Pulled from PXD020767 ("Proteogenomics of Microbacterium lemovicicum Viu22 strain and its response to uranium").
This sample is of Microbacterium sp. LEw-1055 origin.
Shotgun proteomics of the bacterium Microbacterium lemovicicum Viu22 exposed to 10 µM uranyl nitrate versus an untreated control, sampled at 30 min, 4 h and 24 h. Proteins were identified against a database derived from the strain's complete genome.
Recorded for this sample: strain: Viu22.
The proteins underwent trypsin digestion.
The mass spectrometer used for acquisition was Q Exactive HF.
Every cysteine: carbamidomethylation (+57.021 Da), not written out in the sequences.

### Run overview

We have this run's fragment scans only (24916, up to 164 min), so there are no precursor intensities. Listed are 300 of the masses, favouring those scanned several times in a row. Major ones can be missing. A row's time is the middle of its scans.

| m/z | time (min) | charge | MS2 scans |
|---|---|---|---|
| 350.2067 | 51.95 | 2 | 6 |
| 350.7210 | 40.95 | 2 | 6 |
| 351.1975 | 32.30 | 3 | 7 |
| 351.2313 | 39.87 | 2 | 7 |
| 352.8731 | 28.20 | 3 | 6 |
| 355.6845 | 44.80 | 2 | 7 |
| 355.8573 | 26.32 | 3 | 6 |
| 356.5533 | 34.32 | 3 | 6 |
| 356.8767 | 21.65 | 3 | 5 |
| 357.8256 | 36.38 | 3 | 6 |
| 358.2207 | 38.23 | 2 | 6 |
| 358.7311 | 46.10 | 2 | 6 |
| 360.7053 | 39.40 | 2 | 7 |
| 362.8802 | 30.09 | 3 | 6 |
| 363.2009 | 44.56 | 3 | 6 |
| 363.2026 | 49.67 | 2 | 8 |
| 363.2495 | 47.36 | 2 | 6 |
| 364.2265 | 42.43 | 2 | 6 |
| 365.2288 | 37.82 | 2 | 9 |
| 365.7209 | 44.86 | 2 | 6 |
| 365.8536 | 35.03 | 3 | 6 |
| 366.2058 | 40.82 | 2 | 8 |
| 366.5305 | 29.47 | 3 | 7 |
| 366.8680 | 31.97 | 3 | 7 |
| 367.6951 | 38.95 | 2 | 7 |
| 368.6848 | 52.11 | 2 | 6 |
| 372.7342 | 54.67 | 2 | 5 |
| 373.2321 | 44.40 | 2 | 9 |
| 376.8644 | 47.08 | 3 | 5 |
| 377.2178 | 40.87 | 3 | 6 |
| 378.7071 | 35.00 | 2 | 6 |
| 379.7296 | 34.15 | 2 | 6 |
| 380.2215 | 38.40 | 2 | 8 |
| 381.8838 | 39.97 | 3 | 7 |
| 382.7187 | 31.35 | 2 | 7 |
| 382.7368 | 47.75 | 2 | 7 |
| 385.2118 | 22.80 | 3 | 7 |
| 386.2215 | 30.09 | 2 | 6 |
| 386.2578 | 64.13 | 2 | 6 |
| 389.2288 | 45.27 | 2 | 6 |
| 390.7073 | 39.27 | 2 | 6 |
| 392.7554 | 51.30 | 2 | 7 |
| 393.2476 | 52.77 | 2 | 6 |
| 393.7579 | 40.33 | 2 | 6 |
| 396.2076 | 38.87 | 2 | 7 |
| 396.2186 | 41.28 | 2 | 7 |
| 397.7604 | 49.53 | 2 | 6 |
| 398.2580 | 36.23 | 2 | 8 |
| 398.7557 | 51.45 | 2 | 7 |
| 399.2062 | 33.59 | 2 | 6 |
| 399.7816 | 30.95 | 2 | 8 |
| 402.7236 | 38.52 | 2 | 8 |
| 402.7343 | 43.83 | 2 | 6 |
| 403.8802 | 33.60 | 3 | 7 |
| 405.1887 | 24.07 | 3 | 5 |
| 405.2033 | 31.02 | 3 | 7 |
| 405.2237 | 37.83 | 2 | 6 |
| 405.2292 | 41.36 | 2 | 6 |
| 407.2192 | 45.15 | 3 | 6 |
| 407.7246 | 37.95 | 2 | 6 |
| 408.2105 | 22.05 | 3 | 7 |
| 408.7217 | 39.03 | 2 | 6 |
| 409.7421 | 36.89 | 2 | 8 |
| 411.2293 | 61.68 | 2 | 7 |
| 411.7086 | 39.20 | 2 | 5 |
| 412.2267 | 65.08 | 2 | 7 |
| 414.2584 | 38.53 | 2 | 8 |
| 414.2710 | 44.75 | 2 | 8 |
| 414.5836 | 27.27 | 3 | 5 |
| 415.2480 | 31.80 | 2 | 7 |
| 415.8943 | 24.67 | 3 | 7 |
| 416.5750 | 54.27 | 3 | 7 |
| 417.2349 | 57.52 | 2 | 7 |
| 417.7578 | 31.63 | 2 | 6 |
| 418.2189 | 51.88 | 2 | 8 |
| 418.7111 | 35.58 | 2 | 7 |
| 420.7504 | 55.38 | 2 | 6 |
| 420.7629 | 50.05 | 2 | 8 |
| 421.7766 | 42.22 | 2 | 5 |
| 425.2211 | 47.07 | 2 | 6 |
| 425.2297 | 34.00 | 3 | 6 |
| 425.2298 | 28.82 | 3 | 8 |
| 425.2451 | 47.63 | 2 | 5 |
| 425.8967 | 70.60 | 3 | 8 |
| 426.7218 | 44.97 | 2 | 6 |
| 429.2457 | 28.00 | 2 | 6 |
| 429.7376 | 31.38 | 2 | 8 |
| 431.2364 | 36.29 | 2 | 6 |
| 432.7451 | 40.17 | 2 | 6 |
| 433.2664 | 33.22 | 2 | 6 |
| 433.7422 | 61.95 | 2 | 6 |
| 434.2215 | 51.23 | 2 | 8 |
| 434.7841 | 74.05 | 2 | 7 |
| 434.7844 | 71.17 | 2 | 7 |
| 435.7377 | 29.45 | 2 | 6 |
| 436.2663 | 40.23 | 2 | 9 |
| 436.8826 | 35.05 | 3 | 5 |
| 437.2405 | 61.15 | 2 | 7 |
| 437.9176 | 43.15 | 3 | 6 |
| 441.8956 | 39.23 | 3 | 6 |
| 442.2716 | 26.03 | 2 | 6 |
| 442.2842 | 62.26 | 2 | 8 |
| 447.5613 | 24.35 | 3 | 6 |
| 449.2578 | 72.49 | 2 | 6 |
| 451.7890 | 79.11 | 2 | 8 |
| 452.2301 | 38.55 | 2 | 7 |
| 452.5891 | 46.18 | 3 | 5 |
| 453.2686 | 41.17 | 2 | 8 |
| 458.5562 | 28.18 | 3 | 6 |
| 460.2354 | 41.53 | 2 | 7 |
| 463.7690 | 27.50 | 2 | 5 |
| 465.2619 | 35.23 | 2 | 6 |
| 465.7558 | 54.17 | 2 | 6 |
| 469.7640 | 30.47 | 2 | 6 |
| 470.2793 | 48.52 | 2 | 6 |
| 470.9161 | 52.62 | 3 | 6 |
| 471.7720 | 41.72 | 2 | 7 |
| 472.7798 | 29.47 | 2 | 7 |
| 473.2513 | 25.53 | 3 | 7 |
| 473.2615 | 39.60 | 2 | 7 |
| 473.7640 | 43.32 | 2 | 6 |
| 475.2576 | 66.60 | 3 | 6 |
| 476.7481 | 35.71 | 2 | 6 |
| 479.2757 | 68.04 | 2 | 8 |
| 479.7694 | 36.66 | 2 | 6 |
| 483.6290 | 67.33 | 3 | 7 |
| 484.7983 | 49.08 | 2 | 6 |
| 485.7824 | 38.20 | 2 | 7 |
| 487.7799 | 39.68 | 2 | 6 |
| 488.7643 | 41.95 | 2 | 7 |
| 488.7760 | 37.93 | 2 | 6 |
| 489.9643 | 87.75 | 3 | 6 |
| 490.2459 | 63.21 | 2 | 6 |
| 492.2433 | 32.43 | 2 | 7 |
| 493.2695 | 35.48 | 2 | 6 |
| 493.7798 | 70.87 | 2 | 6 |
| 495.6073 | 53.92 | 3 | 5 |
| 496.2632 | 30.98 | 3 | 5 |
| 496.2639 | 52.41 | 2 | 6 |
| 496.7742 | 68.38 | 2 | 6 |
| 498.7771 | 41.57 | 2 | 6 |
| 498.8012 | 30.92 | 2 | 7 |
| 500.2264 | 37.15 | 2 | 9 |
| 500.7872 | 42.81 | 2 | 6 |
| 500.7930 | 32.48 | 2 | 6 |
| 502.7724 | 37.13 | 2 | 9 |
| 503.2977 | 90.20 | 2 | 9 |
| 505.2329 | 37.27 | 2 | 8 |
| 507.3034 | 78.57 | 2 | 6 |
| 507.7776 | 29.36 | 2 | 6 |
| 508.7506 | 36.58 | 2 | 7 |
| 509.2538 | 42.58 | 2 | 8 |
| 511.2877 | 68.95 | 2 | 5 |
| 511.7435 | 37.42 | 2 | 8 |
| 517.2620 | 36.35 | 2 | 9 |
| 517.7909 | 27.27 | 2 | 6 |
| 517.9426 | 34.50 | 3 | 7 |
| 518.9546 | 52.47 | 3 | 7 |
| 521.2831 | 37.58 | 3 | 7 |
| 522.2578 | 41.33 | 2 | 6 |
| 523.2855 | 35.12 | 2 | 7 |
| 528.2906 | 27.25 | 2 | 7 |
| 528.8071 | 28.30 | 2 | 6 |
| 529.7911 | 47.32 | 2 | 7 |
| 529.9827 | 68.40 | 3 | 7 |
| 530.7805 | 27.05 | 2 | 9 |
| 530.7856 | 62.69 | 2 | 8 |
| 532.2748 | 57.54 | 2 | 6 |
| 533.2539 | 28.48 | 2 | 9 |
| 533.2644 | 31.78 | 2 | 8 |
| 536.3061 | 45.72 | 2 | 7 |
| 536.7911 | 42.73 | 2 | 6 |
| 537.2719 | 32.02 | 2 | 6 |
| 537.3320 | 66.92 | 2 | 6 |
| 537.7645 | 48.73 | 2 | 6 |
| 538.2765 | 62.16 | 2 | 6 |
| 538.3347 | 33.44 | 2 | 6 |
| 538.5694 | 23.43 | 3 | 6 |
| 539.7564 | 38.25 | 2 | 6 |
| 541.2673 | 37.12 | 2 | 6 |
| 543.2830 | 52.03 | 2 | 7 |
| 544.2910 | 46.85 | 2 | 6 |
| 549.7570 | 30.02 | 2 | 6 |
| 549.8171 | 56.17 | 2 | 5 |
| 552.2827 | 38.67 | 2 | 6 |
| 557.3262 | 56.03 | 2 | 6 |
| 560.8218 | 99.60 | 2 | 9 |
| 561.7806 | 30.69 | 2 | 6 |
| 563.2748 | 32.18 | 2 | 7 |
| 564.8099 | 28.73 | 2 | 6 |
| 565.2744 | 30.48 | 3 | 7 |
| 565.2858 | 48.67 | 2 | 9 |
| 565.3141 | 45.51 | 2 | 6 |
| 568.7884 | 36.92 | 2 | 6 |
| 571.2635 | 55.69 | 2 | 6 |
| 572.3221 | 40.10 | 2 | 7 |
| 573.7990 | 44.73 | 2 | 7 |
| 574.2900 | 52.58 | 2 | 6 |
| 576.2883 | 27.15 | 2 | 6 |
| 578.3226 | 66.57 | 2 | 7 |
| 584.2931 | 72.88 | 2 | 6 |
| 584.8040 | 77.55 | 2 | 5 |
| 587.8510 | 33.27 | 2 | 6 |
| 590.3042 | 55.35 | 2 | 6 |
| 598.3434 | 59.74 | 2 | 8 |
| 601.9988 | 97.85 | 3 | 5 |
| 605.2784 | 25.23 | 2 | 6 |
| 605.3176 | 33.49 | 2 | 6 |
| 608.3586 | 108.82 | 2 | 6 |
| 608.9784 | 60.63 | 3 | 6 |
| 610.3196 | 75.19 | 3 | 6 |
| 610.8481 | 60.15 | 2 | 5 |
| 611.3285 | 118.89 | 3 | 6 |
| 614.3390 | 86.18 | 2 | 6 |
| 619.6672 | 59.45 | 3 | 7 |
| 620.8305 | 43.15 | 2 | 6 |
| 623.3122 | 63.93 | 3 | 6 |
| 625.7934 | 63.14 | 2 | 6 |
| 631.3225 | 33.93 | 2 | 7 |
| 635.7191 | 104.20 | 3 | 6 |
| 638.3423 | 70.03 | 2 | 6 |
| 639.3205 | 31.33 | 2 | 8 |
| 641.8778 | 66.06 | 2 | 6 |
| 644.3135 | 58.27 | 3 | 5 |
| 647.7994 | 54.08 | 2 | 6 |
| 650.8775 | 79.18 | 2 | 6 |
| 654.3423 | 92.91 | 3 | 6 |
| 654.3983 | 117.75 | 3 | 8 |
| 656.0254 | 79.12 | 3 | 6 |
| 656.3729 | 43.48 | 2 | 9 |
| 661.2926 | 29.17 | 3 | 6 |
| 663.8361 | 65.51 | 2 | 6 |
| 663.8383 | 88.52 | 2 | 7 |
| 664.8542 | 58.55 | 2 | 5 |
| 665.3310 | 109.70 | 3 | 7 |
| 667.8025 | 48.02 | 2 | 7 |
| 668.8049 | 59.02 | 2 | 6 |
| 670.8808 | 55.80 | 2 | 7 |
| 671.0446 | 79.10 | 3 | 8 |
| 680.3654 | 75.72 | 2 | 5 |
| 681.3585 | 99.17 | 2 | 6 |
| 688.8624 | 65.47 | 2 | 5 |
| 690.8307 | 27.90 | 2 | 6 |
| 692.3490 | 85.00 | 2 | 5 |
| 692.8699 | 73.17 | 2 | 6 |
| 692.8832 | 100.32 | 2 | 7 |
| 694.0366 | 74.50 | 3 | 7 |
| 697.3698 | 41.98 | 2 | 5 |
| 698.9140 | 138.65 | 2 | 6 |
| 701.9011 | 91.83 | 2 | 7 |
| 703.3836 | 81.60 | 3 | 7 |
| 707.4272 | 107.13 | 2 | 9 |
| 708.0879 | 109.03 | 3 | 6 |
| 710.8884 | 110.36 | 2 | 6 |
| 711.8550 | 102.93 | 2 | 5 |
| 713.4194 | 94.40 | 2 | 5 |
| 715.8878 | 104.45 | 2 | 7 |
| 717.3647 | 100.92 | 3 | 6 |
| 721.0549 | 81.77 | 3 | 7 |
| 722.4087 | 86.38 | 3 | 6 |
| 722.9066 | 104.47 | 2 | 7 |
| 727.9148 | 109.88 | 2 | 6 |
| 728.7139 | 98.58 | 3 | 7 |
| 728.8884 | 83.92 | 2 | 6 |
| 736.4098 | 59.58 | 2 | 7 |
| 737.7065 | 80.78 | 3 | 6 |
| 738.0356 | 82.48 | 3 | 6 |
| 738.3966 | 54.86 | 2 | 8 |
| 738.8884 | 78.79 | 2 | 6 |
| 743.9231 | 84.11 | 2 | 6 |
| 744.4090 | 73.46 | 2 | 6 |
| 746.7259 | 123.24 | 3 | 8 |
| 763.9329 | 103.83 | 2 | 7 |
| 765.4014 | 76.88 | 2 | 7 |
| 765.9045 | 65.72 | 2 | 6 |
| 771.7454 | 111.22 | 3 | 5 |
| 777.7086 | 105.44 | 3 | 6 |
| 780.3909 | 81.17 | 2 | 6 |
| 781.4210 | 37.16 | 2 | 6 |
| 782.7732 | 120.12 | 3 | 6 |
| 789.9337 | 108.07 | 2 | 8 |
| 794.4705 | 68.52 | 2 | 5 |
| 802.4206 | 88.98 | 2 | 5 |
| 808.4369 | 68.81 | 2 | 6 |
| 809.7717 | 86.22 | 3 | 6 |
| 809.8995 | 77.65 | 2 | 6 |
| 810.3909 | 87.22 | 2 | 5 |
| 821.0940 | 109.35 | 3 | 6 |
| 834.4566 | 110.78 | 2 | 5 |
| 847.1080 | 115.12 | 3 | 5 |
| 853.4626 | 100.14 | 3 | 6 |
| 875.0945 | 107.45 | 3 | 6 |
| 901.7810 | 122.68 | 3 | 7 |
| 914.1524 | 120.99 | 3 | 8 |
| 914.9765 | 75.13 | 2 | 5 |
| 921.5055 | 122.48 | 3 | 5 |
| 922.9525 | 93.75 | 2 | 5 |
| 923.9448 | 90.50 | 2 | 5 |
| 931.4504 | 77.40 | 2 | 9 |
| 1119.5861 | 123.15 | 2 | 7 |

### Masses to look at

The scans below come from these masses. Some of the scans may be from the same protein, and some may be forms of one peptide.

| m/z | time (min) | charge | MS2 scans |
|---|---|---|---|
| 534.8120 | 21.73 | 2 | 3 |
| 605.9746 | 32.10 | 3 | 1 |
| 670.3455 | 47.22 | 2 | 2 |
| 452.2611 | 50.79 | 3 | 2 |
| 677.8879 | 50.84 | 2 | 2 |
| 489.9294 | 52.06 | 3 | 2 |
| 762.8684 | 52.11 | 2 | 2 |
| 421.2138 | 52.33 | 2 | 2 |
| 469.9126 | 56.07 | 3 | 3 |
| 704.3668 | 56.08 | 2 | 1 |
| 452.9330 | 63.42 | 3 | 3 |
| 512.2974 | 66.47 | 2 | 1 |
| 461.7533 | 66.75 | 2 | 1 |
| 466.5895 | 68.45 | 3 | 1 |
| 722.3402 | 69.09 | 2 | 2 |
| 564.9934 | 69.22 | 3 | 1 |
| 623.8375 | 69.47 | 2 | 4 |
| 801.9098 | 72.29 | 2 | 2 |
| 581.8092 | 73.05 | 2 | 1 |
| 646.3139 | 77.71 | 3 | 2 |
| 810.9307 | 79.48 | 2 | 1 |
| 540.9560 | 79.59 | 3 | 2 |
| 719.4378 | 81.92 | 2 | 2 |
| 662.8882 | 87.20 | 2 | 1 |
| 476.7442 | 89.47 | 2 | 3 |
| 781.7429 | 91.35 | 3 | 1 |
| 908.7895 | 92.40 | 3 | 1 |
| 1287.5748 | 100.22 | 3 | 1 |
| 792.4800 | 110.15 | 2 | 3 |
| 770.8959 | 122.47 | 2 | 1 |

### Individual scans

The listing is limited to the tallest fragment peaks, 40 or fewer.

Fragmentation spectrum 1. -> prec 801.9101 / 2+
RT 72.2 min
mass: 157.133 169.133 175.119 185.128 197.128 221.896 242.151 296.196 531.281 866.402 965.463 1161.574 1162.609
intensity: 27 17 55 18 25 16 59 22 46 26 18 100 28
First choice: ALGAEPVVYGDGLADR - 90%
Peak labels:
ion	m/z
y11	1161.574
b3	242.151
y1	175.119
y5	531.281
a2	157.133
y8	866.402
internal PV	197.128
internal PVV	296.196
y9	965.463
b2	185.128
internal PV-CO	169.133

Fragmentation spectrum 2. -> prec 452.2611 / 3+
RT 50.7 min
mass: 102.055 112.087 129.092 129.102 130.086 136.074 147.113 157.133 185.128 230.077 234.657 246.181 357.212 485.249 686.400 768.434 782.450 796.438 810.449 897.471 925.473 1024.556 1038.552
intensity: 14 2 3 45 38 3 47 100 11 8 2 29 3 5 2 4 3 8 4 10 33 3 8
First choice: ALDNVRPTLEVK - 90%
Source protein: Small ribosomal subunit protein uS7 (rpsG, A0A2K2XT58, Microbacterium testaceum)
Peak labels:
ion	m/z
a2	157.133
y1	147.113
y1-H2O	129.102
y1-NH3	130.086
y2	246.181
imm(E)	102.055
b2	185.128
internal DN	230.077
internal DNVR	485.249
y3-H2O	357.212
imm(R-NH3)	112.087
y6	686.400

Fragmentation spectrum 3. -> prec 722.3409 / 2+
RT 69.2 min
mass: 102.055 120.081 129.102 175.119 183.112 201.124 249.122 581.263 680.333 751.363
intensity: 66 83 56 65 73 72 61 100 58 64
First choice: ISEFTDAVGDAYR - 90%
Peak labels:
ion	m/z
y5	581.263
imm(F)	120.081
b2-H2O	183.112
b2	201.124
imm(E)	102.055
y1	175.119
y7	751.363
internal FT	249.122
y6	680.333

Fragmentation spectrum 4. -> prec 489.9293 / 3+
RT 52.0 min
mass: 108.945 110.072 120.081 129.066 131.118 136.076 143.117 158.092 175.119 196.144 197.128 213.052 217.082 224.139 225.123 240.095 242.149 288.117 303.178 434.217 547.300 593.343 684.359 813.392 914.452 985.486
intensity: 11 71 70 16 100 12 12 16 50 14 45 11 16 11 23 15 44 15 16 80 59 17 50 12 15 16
First choice: LQQLATEHLMGAR - 99%
Peak labels:
ion	m/z
y4	434.217
imm(H)	110.072
y5	547.300
y1	175.119
y6	684.359
b2	242.149
b2-NH3	225.123
y9	985.486
y3	303.178
internal GA	129.066
y1-NH3	158.092
y8	914.452
b2-H2O	224.139

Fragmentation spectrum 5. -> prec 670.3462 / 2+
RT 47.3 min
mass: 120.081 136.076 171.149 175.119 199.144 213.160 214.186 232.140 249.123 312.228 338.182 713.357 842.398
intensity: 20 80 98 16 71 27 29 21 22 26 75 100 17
First choice: VVLADEPPTADGR - 99%
Peak labels:
ion	m/z
y7	713.357
a2	171.149
b2	199.144
internal VL	213.160
b3	312.228
y2	232.140
y8	842.398
y1	175.119

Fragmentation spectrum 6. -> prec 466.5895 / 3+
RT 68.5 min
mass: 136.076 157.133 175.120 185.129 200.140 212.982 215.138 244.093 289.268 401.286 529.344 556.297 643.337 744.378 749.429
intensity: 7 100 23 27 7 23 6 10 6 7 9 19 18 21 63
First choice: LAIENITSPHFR - 90%
Peak labels:
ion	m/z
a2	157.133
b2	185.129
y1	175.120
y6	744.378
y4	556.297
y5	643.337
internal EN	244.093
internal IT	215.138

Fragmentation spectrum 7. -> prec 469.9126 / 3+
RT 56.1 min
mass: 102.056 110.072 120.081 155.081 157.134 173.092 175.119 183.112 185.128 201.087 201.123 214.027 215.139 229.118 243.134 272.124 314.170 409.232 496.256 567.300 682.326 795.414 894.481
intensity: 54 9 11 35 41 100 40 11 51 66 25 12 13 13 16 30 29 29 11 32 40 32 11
First choice: AEALEVLDASPHR - 99%
Peak labels:
ion	m/z
a2	173.092
b2	201.087
imm(E)	102.056
internal AL	185.128
internal AL-CO	157.134
y1	175.119
y6	682.326
y7	795.414
y5	567.300
b3	272.124
internal EAL	314.170
y3	409.232
internal EV-CO	201.123
internal LE	243.134
internal EV	229.118
internal LE-CO	215.139
y8	894.481
imm(H)	110.072

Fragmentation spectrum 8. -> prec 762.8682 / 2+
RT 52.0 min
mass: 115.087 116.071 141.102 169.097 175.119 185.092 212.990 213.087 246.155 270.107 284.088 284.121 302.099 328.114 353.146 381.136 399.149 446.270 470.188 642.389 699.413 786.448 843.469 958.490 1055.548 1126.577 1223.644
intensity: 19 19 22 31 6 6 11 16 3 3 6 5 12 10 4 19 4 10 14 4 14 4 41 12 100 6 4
First choice: EGDPAPDGSGPVSLAR - 99%
Peak labels:
ion	m/z
y11	1055.548
y9	843.469
internal PA	169.097
internal PA-CO	141.102
b4-H2O	381.136
internal DP	213.087
y7	699.413
b5	470.188
y10	958.490
b3	302.099
y4	446.270
b3-H2O	284.088
y12	1126.577
internal DP-CO	185.092
y1	175.119
internal DPA	284.121
y13	1223.644
y8	786.448
y6	642.389
b4	399.149
y2	246.155
internal GDP	270.107

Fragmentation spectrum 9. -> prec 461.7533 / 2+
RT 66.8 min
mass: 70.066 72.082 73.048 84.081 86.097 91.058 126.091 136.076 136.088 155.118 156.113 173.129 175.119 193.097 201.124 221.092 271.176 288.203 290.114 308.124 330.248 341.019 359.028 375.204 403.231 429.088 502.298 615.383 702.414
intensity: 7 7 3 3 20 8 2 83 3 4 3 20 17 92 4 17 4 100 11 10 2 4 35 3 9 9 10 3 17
First choice: GYSLVDIR - 99%
Peak labels:
ion	m/z
y2	288.203
a2	193.097
imm(Y)	136.076
imm(L/I)	86.097
internal SL-CO	173.129
y6	702.414
b2	221.092
y1	175.119
b3-H2O	290.114
b3	308.124
y4	502.298
y3	403.231
imm(V)	72.082
y2-NH3	271.176
internal SL	201.124
y5	615.383

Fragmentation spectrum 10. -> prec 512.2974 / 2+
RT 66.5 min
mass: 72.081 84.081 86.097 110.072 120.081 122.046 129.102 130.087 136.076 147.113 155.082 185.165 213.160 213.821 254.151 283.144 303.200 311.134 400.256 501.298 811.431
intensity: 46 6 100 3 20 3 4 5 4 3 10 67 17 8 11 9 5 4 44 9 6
First choice: VIFYTPGVK - 99%
Source protein: Trehalose synthase (MTE01_29920, A0A4Y3QQP8, Microbacterium testaceum)
Peak labels:
ion	m/z
imm(L/I)	86.097
a2	185.165
imm(V)	72.081
y4	400.256
imm(F)	120.081
b2	213.160
internal PGV	254.151
internal PG	155.082
y5	501.298
imm(K-NH3)	84.081
y7	811.431
y3	303.200
y1-NH3	130.087
y1-H2O	129.102
imm(Y)	136.076
y1	147.113

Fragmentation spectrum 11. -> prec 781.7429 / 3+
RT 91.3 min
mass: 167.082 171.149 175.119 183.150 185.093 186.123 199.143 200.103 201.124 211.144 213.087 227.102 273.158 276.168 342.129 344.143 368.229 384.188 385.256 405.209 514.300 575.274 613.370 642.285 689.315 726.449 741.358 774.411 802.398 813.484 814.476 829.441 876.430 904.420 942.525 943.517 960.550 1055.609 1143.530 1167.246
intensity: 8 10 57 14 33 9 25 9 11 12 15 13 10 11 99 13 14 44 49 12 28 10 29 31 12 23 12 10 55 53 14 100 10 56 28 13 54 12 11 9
First choice: RPSADDVYPSAQLLPLVDETR as its M+1 isotope - 90%
Peak labels:
ion	m/z
y7	829.441
y1	175.119
b8	904.420
internal PSAQ	384.188
b6	642.285
y8	942.525
internal VDE	344.143
y3	405.209
y9	1055.609
b7	741.358
y2	276.168

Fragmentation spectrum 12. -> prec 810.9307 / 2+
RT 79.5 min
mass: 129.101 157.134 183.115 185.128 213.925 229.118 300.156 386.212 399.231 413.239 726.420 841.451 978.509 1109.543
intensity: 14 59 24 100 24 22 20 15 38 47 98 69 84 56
First choice: LALDVMHDGLVAGGPR - 90%
Peak labels:
ion	m/z
b2	185.128
y8	726.420
y10	978.509
y9	841.451
a2	157.134
y11	1109.543
b4	413.239
internal LD	229.118
internal ALD	300.156
y4	386.212

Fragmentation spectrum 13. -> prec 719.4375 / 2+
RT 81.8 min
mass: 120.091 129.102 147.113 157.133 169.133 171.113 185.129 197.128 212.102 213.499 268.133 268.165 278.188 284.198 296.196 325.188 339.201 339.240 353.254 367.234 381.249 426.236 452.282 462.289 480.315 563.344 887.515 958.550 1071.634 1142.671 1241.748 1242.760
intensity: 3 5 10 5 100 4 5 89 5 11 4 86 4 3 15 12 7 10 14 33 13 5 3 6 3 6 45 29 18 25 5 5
First choice: VPVAIAPNLTTTLK - 99%
Peak labels:
ion	m/z
a2	169.133
b2	197.128
internal PVA	268.165
y8	887.515
b4	367.234
y9	958.550
y11	1142.671
y10	1071.634
b3	296.196
internal PVAI	381.249
internal PNL	325.188
a4	339.240
y1	147.113
y4	462.289
y5	563.344
internal PNLT	426.236
internal PN	212.102
y12 13C	1242.760
internal AI	185.129
internal AI-CO	157.133
y1-H2O	129.102
y12	1241.748
internal VA	171.113
b3-H2O	278.188
b5	480.315
internal VAI	284.198
internal PVAIA	452.282

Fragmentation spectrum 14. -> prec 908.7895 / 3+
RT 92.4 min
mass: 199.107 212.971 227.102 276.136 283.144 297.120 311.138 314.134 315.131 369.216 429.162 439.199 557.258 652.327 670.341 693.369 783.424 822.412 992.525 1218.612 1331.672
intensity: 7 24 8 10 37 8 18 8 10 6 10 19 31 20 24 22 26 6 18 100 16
First choice: YFQADVPTDDKLIPEGIEGQVAYR - 90%
Peak labels:
ion	m/z
y11	1218.612
a2	283.144
internal PTDDK	557.258
internal PTDDKL	670.341
y6	693.369
b3	439.199
y9	992.525
b2	311.138
internal QAD	315.131
internal FQ	276.136
internal PTDD	429.162
internal PTD	314.134
internal PE	227.102
internal PT	199.107
y7	822.412

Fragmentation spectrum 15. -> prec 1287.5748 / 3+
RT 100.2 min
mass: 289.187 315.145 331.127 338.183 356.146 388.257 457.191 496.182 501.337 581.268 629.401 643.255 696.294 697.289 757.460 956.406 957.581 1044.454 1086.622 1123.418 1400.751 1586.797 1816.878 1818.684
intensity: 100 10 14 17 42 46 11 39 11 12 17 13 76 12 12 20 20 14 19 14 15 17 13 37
First choice: TVHDQDPYSQDSQDSDPEETGEWQESLQQLVAAK - 90%
Peak labels:
ion	m/z
y3	289.187
b6	696.294
y4	388.257
internal PEE	356.146
internal HDQD	496.182
b16	1818.684
b8	956.406
y9	957.581
y10	1086.622
y6	629.401
b3	338.183
y14	1586.797
y12	1400.751
internal SQD	331.127
internal PEETGE	643.255
y16	1816.878
y7	757.460
b5	581.268
internal PEET	457.191
y5	501.337
internal WQ	315.145

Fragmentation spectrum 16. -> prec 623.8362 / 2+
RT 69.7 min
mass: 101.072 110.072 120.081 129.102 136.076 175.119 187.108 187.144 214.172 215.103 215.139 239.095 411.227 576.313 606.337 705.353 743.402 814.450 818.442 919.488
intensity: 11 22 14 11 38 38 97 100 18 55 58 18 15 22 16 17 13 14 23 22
First choice: DVLTIEGSVASR - 99%
Peak labels:
ion	m/z
internal LT-CO	187.144
a2	187.108
internal LT	215.139
b2	215.103
y1	175.119
y8	818.442
y9	919.488
y6	576.313
y7	705.353
b4-H2O	411.227

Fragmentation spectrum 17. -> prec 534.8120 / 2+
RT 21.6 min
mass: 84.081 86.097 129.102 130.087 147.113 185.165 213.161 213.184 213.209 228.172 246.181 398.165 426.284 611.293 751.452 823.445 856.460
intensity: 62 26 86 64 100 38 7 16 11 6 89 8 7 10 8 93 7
First choice: VLGRPNADVK - 90%
Peak labels:
ion	m/z
y1	147.113
b8	823.445
y2	246.181
y1-H2O	129.102
y1-NH3	130.087
imm(K-NH3)	84.081
a2	185.165
imm(L/I)	86.097
internal PNAD	398.165
b2	213.161
b4	426.284
y8	856.460
y2-H2O	228.172

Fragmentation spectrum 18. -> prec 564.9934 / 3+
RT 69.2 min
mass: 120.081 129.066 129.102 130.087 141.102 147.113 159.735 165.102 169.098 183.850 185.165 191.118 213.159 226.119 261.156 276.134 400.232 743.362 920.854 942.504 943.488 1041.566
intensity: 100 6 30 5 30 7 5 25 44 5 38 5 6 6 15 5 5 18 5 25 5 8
First choice: VLPAISAVAKDEVAGPR - 90%
Peak labels:
ion	m/z
a2	185.165
y3²⁺	165.102
y9	942.504
y7	743.362
y10	1041.566
internal AGP	226.119
b2	213.159
y4	400.232

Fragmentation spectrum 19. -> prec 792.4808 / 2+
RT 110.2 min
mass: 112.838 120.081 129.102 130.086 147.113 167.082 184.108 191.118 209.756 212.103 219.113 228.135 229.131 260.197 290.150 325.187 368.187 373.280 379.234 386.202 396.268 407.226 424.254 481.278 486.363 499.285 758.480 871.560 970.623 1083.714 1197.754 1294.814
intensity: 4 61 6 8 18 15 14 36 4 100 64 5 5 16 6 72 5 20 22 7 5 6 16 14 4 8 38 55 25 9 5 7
First choice: FAAPNLVLGNTILLK - 99%
Peak labels:
ion	m/z
internal PN	212.103
internal PNL	325.187
b2	219.113
imm(F)	120.081
y8	871.560
y7	758.480
a2	191.118
y9	970.623
y3	373.280
y1	147.113
internal PNLV	424.254
y2	260.197
internal PN-CO	184.108
y10	1083.714
y1-NH3	130.086
internal LGNT	386.202
y12	1294.814
b3	290.150
y1-H2O	129.102
internal NL	228.135
y11	1197.754
y4	486.363

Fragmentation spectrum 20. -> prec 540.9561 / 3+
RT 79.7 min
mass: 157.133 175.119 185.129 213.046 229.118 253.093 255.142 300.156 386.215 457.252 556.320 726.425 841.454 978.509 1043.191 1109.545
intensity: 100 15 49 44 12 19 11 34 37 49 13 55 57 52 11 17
Same neutral mass as scan 12, in a different charge state and at about the same time. Recurring here: scan 12's b2, y4, y8, y9, y10 and y11.
First choice: LALDVMHDGLVAGGPR - 99%
Peak labels:
ion	m/z
a2	157.133
y9	841.454
y8	726.425
y10	978.509
b2	185.129
y5	457.252
y4	386.215
internal ALD	300.156
internal HD	253.093
y11	1109.545
y1	175.119
y6	556.320
internal LD	229.118
y2-NH3	255.142

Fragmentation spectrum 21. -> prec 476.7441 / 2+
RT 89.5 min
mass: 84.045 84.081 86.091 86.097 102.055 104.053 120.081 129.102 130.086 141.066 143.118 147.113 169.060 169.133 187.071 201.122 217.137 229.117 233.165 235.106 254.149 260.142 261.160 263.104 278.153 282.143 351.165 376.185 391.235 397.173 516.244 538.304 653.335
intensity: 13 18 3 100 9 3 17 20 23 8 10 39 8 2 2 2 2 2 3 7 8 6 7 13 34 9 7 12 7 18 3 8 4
First choice: EGLDFLMK - 99%
Peak labels:
ion	m/z
imm(L/I)	86.097
y1	147.113
y2	278.153
y1-NH3	130.086
y1-H2O	129.102
imm(K-NH3)	84.081
b4-H2O	397.173
imm(F)	120.081
imm(E-H2O)	84.045
internal DF	263.104
internal LDF	376.185
b3-H2O	282.143
a1	102.055
b2-H2O	169.060
y4	538.304
y3	391.235
internal FL	261.160
internal DF-CO	235.106
y2-H2O	260.142
y5	653.335
imm(M)	104.053
internal FL-CO	233.165
internal LD-CO	201.122
b2	187.071
internal LD	229.117

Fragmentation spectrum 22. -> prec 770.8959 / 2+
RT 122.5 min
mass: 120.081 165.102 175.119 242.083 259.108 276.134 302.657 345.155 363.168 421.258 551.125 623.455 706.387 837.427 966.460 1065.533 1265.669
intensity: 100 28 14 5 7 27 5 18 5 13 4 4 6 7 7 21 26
First choice: FQSIVEMGLDFVR - 99%
Source protein: ATP synthase subunit a (atpB, A0A2T7WWT8, Microbacterium testaceum)
Peak labels:
ion	m/z
imm(F)	120.081
b2	276.134
y11	1265.669
y9	1065.533
b3-H2O	345.155
y1	175.119
y3	421.258
b2-NH3	259.108
y7	837.427
y8	966.460
y6	706.387
b3	363.168

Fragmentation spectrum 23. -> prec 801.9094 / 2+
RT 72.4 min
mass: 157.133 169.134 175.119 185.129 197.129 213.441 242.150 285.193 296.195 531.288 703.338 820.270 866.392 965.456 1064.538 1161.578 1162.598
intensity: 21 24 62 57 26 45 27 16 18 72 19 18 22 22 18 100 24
The same precursor as scan 1 and at about the same time. Recurring here: that scan's b2, b3, y1, y5, y8, y9 and y11.
First choice: ALGAEPVVYGDGLADR - 99%
Peak labels:
ion	m/z
y11	1161.578
y5	531.288
y1	175.119
b2	185.129
b3	242.150
internal PV	197.129
internal PV-CO	169.134
y9	965.456
y8	866.392
a2	157.133
y7	703.338
y10	1064.538
internal PVV	296.195

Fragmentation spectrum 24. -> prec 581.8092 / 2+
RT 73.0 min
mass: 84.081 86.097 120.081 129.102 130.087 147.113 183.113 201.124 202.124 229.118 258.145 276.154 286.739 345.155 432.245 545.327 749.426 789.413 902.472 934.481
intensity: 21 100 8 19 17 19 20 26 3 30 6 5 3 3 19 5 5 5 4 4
First choice: LDANGFLGVEK - 99%
Source protein: Trehalose synthase (MTE01_29920, A0A4Y3QQP8, Microbacterium testaceum)
Peak labels:
ion	m/z
imm(L/I)	86.097
b2	229.118
a2	201.124
imm(K-NH3)	84.081
y4	432.245
y1-H2O	129.102
y1	147.113
y1-NH3	130.087
imm(F)	120.081
y2-H2O	258.145
y5	545.327
y7	749.426
y2	276.154

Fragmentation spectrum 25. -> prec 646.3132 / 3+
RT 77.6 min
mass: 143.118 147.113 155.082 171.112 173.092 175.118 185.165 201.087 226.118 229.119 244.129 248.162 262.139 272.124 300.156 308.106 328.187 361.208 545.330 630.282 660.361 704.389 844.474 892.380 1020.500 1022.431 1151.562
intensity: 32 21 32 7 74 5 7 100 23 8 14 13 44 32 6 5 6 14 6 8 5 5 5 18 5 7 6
First choice: AEAVDGDKFCALDLAVDK - 99%
Peak labels:
ion	m/z
b2	201.087
a2	173.092
y2	262.139
internal AV-CO	143.118
b3	272.124
y1	147.113
a3	244.129
y3	361.208
b12-H2O²⁺	630.282
internal LD	229.119
internal AV	171.112
y5	545.330
internal EAV	300.156
y10	1151.562
y8	844.474
y6	660.361
internal FC	308.106

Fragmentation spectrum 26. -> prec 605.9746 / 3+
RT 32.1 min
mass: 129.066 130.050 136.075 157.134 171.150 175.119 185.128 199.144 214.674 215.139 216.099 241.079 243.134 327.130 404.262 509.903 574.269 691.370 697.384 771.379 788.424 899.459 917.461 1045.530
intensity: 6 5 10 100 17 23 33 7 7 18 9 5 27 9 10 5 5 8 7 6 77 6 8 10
First choice: AIIEESQGAEPGTETRK - 90%
Peak labels:
ion	m/z
a2	157.134
y7	788.424
b2	185.128
internal IE	243.134
internal IE-CO	215.139
y10	1045.530
y3	404.262
internal SQ	216.099
y8	917.461
y6	691.370
b9	899.459
b7	771.379
internal GA	129.066

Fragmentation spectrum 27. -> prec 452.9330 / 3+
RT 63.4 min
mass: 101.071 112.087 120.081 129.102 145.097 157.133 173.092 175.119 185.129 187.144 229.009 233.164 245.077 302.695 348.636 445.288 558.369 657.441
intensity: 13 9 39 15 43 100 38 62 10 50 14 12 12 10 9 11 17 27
First choice: AITAEDVVLAAKR - 90%
Peak labels:
ion	m/z
a2	157.133
y1	175.119
internal TA-CO	145.097
internal TA	173.092
y6	657.441
y5	558.369
internal ED	245.077
y4	445.288
b2	185.129
imm(R-NH3)	112.087

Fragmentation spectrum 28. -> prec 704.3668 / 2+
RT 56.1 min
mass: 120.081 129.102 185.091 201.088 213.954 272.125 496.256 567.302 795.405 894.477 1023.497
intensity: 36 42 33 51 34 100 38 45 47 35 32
The same neutral mass as scan 7, at another charge and at about the same time. Recurring here: scan 7's b2, b3, y5, y7 and y8.
First choice: AEALEVLDASPHR - 99%
Peak labels:
ion	m/z
b3	272.125
b2	201.088
y7	795.405
y5	567.302
y4	496.256
y8	894.477
internal SP	185.091

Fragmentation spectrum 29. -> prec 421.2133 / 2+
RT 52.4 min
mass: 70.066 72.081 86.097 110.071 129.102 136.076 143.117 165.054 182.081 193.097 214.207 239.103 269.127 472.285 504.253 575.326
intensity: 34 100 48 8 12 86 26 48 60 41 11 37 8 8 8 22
First choice: ERFAVGY - 98%
Peak labels:
ion	m/z
imm(V)	72.081
imm(Y)	136.076
y1	182.081
y2	239.103
b4	504.253
b2-NH3	269.127

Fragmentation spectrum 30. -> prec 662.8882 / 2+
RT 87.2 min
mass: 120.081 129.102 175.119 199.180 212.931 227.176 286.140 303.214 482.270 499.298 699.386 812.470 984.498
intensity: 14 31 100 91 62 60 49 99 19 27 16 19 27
First choice: LLLGDLAEPQVR as its M+1 isotope - 99%
Peak labels:
ion	m/z
y1	175.119
a2	199.180
b2	227.176
internal LGD	286.140
y4	499.298
y9	984.498
y7	812.470
y4-NH3	482.270
y6	699.386

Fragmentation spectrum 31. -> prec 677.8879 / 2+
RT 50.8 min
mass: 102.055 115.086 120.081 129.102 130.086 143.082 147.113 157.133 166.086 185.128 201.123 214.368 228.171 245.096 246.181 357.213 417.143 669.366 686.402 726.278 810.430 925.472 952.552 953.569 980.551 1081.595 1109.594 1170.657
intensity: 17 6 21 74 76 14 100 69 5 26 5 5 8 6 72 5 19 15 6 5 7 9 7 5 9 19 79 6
Same neutral mass as scan 2, at another charge and at about the same time. Recurring here: that scan's b2, y1, y2 and y6.
First choice: ALDNVRPTLEVK - 90%
Source protein: Small ribosomal subunit protein uS7 (rpsG, A0A2K2XT58, Microbacterium testaceum)
Peak labels:
ion	m/z
y1	147.113
b10	1109.594
y1-NH3	130.086
y1-H2O	129.102
y2	246.181
a2	157.133
b2	185.128
a10	1081.595
imm(E)	102.055
b6	669.366
b9	980.551
y2-H2O	228.171
a9	952.552
y6	686.402
y10	1170.657
y3-H2O	357.213

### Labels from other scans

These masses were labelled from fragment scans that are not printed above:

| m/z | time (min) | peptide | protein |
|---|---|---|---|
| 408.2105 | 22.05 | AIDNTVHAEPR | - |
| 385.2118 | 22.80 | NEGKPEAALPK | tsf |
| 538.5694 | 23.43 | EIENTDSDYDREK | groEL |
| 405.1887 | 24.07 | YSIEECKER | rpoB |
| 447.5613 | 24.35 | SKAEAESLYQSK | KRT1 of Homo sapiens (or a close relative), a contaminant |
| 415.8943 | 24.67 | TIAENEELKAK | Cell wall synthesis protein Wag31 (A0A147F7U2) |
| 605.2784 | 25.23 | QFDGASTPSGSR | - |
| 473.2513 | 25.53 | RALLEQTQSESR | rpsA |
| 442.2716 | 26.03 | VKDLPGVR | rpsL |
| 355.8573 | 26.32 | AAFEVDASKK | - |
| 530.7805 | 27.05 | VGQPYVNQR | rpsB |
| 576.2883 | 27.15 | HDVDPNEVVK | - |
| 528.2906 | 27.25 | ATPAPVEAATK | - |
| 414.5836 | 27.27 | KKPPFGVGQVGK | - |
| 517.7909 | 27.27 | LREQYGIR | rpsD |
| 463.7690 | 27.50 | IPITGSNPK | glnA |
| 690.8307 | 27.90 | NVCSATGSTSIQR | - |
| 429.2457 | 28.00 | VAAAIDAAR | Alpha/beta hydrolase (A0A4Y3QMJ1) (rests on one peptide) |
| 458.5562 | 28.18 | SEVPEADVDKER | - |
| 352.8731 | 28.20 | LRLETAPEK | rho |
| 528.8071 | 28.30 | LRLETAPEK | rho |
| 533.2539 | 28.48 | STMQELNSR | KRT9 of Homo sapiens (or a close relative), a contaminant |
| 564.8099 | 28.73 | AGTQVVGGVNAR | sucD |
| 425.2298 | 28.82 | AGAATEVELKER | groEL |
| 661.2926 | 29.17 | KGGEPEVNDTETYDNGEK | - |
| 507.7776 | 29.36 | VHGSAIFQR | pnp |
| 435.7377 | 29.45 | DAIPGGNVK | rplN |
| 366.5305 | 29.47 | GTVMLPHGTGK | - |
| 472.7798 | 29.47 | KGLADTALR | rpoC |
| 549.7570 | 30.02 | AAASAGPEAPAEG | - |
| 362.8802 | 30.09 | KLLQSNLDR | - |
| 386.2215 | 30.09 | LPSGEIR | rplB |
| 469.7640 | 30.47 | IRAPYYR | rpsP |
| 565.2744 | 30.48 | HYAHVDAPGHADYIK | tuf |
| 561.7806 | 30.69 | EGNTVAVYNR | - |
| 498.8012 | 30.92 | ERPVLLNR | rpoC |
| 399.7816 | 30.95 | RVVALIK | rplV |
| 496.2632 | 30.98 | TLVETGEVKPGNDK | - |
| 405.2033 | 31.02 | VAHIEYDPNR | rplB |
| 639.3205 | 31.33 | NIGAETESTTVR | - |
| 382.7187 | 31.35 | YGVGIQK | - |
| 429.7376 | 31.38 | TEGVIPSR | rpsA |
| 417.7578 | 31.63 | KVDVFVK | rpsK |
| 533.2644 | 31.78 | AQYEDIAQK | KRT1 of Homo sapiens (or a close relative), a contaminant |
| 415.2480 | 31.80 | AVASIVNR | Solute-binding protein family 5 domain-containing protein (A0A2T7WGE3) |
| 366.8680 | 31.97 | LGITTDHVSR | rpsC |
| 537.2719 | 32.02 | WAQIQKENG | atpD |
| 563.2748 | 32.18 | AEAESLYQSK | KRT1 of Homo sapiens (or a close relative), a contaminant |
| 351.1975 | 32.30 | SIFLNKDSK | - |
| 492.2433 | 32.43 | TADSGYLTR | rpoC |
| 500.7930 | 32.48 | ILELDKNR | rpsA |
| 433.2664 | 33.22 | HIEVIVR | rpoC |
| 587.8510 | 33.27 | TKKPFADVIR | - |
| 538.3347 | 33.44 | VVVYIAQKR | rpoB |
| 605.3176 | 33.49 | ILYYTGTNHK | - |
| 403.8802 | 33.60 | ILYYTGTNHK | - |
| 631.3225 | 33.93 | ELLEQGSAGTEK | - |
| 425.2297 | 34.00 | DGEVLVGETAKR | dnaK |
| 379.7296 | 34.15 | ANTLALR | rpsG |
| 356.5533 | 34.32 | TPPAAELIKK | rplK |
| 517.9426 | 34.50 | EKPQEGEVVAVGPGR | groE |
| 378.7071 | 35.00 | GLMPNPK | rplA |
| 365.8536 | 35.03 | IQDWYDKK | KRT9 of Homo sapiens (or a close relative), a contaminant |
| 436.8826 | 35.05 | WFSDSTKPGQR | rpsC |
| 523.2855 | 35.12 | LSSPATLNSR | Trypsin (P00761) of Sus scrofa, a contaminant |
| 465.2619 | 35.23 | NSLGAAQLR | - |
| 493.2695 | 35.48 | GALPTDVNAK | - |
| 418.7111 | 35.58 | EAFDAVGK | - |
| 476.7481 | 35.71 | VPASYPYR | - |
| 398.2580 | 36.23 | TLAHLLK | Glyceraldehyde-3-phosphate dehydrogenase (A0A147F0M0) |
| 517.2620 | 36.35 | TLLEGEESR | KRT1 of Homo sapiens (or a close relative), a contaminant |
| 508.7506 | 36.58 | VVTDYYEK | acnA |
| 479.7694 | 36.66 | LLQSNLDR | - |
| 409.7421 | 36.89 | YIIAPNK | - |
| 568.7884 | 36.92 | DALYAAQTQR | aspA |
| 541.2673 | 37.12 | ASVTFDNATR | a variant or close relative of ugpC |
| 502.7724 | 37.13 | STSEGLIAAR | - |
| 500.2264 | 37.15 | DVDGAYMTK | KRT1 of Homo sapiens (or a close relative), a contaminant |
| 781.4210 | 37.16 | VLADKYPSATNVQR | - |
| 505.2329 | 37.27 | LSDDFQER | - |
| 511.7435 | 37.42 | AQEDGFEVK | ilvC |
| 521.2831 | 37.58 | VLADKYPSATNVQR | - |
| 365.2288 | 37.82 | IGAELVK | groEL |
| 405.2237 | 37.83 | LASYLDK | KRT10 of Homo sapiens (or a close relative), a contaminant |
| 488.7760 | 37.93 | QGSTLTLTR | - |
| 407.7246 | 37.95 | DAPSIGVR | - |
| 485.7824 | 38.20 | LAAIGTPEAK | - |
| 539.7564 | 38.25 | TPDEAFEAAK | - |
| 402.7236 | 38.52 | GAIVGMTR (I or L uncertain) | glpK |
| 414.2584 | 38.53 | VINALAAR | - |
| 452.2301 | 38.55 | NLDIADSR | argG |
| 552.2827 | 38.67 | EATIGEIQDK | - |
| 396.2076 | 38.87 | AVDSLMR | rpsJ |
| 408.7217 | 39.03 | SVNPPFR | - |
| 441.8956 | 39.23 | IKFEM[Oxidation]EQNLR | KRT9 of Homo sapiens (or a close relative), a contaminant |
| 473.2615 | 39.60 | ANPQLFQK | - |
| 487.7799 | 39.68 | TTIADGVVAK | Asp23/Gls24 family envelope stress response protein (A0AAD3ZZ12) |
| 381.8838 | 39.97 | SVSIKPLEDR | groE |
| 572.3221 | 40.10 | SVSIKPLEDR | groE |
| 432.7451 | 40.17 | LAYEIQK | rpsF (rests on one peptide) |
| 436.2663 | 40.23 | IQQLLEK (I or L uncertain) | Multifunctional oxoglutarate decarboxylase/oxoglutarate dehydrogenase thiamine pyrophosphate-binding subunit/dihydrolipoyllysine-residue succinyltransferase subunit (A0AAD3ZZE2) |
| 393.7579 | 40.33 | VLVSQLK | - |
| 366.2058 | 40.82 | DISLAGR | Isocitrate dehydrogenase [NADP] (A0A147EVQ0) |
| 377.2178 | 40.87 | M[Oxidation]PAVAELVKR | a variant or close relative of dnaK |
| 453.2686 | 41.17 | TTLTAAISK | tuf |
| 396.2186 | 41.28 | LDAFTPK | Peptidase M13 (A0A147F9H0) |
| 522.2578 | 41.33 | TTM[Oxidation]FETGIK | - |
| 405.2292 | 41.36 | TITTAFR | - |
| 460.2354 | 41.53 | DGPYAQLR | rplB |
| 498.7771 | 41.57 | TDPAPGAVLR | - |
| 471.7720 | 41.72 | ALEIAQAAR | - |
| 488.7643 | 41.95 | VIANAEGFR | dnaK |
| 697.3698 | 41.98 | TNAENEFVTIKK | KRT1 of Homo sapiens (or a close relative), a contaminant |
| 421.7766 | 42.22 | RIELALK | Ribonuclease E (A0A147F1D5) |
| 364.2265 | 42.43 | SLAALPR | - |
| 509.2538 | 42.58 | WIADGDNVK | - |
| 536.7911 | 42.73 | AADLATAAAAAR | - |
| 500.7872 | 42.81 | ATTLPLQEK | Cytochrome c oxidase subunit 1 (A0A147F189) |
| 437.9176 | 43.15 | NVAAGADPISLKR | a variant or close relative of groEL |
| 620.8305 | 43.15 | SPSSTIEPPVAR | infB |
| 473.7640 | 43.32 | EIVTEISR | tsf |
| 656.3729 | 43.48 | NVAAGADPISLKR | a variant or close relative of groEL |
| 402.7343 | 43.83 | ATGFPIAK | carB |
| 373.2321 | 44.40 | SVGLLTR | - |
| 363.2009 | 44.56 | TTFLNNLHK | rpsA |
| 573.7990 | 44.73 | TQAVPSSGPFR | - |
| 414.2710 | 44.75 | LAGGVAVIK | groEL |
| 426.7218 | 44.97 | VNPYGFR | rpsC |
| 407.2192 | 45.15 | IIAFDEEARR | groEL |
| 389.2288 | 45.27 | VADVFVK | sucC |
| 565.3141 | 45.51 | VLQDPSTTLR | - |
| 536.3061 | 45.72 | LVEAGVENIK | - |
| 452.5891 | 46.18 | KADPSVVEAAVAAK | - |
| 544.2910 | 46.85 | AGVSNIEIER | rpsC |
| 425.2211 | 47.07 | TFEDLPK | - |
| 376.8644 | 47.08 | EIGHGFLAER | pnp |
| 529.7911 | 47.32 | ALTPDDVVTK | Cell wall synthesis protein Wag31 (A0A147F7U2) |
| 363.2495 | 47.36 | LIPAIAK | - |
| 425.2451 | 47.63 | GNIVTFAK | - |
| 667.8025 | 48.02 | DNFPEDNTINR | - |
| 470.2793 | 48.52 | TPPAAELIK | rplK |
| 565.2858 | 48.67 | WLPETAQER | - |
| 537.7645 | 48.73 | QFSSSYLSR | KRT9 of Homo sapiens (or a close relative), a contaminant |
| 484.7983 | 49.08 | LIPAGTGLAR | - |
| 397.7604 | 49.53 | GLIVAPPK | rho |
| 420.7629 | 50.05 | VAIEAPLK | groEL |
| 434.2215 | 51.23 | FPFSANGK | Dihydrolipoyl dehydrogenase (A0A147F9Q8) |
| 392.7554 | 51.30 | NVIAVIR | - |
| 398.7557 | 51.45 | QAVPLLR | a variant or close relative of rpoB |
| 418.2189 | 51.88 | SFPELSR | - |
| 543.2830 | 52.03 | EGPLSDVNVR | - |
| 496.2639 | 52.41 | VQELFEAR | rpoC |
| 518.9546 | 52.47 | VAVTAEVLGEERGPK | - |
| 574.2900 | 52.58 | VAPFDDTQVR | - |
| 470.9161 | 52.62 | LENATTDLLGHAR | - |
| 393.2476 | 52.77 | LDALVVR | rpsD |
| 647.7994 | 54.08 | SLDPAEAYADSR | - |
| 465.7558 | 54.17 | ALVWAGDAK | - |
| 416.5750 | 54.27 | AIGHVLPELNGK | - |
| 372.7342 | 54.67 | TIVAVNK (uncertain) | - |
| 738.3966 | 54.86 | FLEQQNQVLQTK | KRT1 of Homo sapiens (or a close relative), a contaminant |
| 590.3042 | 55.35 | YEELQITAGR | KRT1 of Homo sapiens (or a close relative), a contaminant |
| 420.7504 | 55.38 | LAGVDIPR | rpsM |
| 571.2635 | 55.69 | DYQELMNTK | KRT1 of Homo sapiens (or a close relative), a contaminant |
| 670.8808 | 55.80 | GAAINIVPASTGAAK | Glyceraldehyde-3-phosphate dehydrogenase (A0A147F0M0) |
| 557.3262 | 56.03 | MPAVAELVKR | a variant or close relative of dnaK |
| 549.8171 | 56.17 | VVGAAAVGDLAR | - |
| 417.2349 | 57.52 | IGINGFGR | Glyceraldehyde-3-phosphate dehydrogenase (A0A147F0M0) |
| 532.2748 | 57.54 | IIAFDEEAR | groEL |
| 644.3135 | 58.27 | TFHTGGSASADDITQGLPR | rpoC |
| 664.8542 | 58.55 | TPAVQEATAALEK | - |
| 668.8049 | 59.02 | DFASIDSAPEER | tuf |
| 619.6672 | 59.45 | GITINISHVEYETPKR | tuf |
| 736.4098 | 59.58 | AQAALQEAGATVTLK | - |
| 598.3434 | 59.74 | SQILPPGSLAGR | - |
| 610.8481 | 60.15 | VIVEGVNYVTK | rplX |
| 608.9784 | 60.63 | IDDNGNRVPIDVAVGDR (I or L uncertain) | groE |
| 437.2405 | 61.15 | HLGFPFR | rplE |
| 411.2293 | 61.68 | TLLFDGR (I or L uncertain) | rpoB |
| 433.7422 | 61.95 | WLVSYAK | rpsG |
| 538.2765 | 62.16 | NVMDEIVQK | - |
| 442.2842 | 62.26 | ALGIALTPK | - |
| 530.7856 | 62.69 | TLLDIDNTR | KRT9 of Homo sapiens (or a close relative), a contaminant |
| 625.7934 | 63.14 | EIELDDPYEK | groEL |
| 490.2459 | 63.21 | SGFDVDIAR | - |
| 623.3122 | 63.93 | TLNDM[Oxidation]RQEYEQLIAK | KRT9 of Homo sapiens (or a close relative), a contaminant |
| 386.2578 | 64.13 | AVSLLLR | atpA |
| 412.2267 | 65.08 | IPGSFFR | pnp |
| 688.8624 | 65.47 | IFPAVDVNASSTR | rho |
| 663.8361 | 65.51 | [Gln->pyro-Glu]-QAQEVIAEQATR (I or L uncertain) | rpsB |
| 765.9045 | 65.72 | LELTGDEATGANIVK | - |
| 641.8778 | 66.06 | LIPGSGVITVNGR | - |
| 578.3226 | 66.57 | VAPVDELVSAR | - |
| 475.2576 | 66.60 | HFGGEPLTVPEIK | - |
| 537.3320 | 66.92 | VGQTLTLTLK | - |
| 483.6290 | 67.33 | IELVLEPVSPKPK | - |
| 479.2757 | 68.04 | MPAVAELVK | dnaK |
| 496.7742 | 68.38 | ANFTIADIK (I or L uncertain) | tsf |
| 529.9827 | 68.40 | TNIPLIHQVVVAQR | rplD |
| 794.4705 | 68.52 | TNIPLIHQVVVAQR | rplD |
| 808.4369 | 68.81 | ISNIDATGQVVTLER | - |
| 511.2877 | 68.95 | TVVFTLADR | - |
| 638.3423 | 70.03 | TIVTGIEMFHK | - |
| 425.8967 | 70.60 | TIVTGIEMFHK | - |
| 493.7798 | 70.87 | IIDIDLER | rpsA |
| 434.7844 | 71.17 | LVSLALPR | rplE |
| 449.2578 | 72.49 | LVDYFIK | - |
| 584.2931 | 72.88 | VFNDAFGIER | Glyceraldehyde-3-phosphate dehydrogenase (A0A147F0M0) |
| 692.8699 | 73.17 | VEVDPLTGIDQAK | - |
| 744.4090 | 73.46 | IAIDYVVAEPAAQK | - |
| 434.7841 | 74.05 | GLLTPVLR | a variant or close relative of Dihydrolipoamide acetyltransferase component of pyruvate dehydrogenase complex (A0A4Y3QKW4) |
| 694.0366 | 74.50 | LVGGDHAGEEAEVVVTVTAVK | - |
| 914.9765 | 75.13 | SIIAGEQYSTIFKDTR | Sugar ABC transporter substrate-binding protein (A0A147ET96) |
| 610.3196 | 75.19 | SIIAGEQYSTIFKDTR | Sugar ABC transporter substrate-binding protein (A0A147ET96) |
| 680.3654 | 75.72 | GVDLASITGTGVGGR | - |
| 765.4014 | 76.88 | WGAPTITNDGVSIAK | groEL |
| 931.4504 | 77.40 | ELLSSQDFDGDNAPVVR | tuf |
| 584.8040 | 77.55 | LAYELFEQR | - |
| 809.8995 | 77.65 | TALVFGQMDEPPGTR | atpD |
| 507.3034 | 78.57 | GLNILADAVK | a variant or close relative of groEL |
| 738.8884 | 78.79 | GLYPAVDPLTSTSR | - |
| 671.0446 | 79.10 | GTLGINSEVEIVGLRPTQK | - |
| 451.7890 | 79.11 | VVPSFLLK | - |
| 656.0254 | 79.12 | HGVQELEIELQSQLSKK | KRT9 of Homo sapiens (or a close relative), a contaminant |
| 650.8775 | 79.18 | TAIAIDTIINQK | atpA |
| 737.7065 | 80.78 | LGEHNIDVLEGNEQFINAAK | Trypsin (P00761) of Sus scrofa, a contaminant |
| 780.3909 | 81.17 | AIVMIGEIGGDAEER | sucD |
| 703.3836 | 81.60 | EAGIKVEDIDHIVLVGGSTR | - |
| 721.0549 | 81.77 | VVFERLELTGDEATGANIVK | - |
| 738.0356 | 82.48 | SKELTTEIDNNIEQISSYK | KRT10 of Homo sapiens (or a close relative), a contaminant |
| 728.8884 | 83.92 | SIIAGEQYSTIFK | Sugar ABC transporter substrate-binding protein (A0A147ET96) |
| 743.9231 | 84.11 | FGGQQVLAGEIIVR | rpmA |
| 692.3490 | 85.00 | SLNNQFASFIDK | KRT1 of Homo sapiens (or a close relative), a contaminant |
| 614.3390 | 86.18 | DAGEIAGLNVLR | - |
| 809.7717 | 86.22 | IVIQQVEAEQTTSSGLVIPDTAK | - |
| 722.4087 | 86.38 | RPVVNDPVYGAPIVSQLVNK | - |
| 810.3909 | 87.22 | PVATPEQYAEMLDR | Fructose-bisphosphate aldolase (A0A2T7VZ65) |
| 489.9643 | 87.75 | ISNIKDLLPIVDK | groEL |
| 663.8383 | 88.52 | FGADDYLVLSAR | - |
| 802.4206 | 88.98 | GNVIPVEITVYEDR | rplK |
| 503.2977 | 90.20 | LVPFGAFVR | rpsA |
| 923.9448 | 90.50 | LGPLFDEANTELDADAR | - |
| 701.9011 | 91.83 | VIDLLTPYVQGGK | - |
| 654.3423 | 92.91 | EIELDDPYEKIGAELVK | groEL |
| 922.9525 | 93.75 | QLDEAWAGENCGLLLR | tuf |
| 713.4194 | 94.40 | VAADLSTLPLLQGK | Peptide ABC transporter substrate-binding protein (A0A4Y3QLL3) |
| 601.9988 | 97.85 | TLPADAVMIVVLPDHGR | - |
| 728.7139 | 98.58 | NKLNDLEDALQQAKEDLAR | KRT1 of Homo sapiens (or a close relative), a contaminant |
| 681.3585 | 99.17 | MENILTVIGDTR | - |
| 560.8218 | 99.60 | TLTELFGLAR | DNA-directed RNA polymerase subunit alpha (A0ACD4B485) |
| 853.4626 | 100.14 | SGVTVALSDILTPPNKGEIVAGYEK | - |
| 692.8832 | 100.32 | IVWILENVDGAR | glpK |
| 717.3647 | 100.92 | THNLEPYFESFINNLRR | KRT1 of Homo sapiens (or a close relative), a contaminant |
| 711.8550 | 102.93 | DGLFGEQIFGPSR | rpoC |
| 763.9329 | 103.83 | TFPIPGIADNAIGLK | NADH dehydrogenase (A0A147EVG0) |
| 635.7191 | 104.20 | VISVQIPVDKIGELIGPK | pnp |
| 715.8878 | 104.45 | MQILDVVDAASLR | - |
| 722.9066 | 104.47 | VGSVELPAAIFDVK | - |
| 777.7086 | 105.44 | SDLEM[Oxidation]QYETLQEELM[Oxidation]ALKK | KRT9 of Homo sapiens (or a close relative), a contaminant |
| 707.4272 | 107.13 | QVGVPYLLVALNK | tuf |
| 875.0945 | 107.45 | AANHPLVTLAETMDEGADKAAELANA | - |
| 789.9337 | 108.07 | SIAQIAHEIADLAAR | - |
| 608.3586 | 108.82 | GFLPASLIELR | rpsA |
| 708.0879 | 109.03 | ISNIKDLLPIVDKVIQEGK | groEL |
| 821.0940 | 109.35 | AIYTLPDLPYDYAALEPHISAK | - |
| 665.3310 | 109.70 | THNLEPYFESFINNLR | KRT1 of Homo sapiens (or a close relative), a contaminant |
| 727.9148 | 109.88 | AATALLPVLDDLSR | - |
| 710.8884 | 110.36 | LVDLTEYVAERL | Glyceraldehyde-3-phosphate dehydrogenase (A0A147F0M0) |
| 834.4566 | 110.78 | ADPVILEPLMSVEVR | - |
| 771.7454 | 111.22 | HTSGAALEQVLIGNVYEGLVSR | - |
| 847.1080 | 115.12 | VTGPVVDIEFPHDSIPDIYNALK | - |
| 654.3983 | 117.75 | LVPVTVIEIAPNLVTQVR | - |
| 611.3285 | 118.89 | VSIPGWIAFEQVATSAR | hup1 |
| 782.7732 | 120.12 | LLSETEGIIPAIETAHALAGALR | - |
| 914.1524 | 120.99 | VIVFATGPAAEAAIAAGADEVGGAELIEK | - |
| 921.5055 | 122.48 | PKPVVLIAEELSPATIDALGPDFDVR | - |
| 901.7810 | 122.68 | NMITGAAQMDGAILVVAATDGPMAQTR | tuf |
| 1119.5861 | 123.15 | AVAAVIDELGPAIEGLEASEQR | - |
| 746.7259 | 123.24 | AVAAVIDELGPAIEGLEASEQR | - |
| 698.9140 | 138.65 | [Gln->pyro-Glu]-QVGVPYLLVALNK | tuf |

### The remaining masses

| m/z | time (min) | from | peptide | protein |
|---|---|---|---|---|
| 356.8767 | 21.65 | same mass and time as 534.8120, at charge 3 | VLGRPNADVK | - |
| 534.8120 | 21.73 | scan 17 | VLGRPNADVK | - |
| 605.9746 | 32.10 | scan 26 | AIIEESQGAEPGTETRK | - |
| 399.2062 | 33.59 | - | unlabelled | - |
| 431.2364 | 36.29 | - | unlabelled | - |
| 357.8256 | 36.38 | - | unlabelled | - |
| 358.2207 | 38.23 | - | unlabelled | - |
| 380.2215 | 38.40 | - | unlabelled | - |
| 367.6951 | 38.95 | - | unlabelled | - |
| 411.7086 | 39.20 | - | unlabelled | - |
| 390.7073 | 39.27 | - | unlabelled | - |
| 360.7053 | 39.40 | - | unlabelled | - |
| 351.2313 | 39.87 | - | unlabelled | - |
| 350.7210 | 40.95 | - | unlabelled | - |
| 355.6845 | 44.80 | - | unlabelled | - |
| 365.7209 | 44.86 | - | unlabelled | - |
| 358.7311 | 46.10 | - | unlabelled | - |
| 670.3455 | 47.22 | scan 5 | VVLADEPPTADGR | - |
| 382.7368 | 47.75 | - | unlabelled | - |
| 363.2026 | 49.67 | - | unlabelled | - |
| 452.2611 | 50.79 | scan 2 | ALDNVRPTLEVK | rpsG |
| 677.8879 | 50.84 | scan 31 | ALDNVRPTLEVK | rpsG |
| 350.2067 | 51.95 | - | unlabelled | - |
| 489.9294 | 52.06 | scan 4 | LQQLATEHLMGAR | - |
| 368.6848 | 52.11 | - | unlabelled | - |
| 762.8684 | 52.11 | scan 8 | EGDPAPDGSGPVSLAR | - |
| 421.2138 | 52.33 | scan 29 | ERFAVGY | - |
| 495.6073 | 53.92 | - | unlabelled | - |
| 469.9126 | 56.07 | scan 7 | AEALEVLDASPHR | - |
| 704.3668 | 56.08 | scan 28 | AEALEVLDASPHR | - |
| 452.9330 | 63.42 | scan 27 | AITAEDVVLAAKR | - |
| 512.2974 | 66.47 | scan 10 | VIFYTPGVK | Trehalose synthase (A0A4Y3QQP8) |
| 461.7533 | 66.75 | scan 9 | GYSLVDIR | - |
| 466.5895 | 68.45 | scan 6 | LAIENITSPHFR | - |
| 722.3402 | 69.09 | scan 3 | ISEFTDAVGDAYR | - |
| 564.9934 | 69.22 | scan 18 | VLPAISAVAKDEVAGPR | - |
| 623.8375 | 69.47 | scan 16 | DVLTIEGSVASR | - |
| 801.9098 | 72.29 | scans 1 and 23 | ALGAEPVVYGDGLADR | - |
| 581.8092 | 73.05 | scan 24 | LDANGFLGVEK | Trehalose synthase (A0A4Y3QQP8) |
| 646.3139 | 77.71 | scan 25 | AEAVDGDKFCALDLAVDK | - |
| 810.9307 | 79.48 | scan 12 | LALDVMHDGLVAGGPR | - |
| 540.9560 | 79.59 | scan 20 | LALDVMHDGLVAGGPR | - |
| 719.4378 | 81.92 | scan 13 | VPVAIAPNLTTTLK | - |
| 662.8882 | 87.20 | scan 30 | LLLGDLAEPQVR as its M+1 isotope | - |
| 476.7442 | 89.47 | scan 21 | EGLDFLMK | - |
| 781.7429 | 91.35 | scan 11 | RPSADDVYPSAQLLPLVDETR as its M+1 isotope | - |
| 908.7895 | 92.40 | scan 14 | YFQADVPTDDKLIPEGIEGQVAYR | - |
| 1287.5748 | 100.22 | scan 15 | TVHDQDPYSQDSQDSDPEETGEWQESLQQLVAAK | - |
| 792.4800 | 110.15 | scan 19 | FAAPNLVLGNTILLK | - |
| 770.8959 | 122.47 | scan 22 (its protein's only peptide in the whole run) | FQSIVEMGLDFVR | atpB (rests on one peptide) |

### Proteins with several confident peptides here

- Scans 10 and 24: 2 peptides of Trehalose synthase (MTE01_29920, A0A4Y3QQP8, Microbacterium testaceum). These scans cover residues 292-300 and 364-374 of its 766 residues.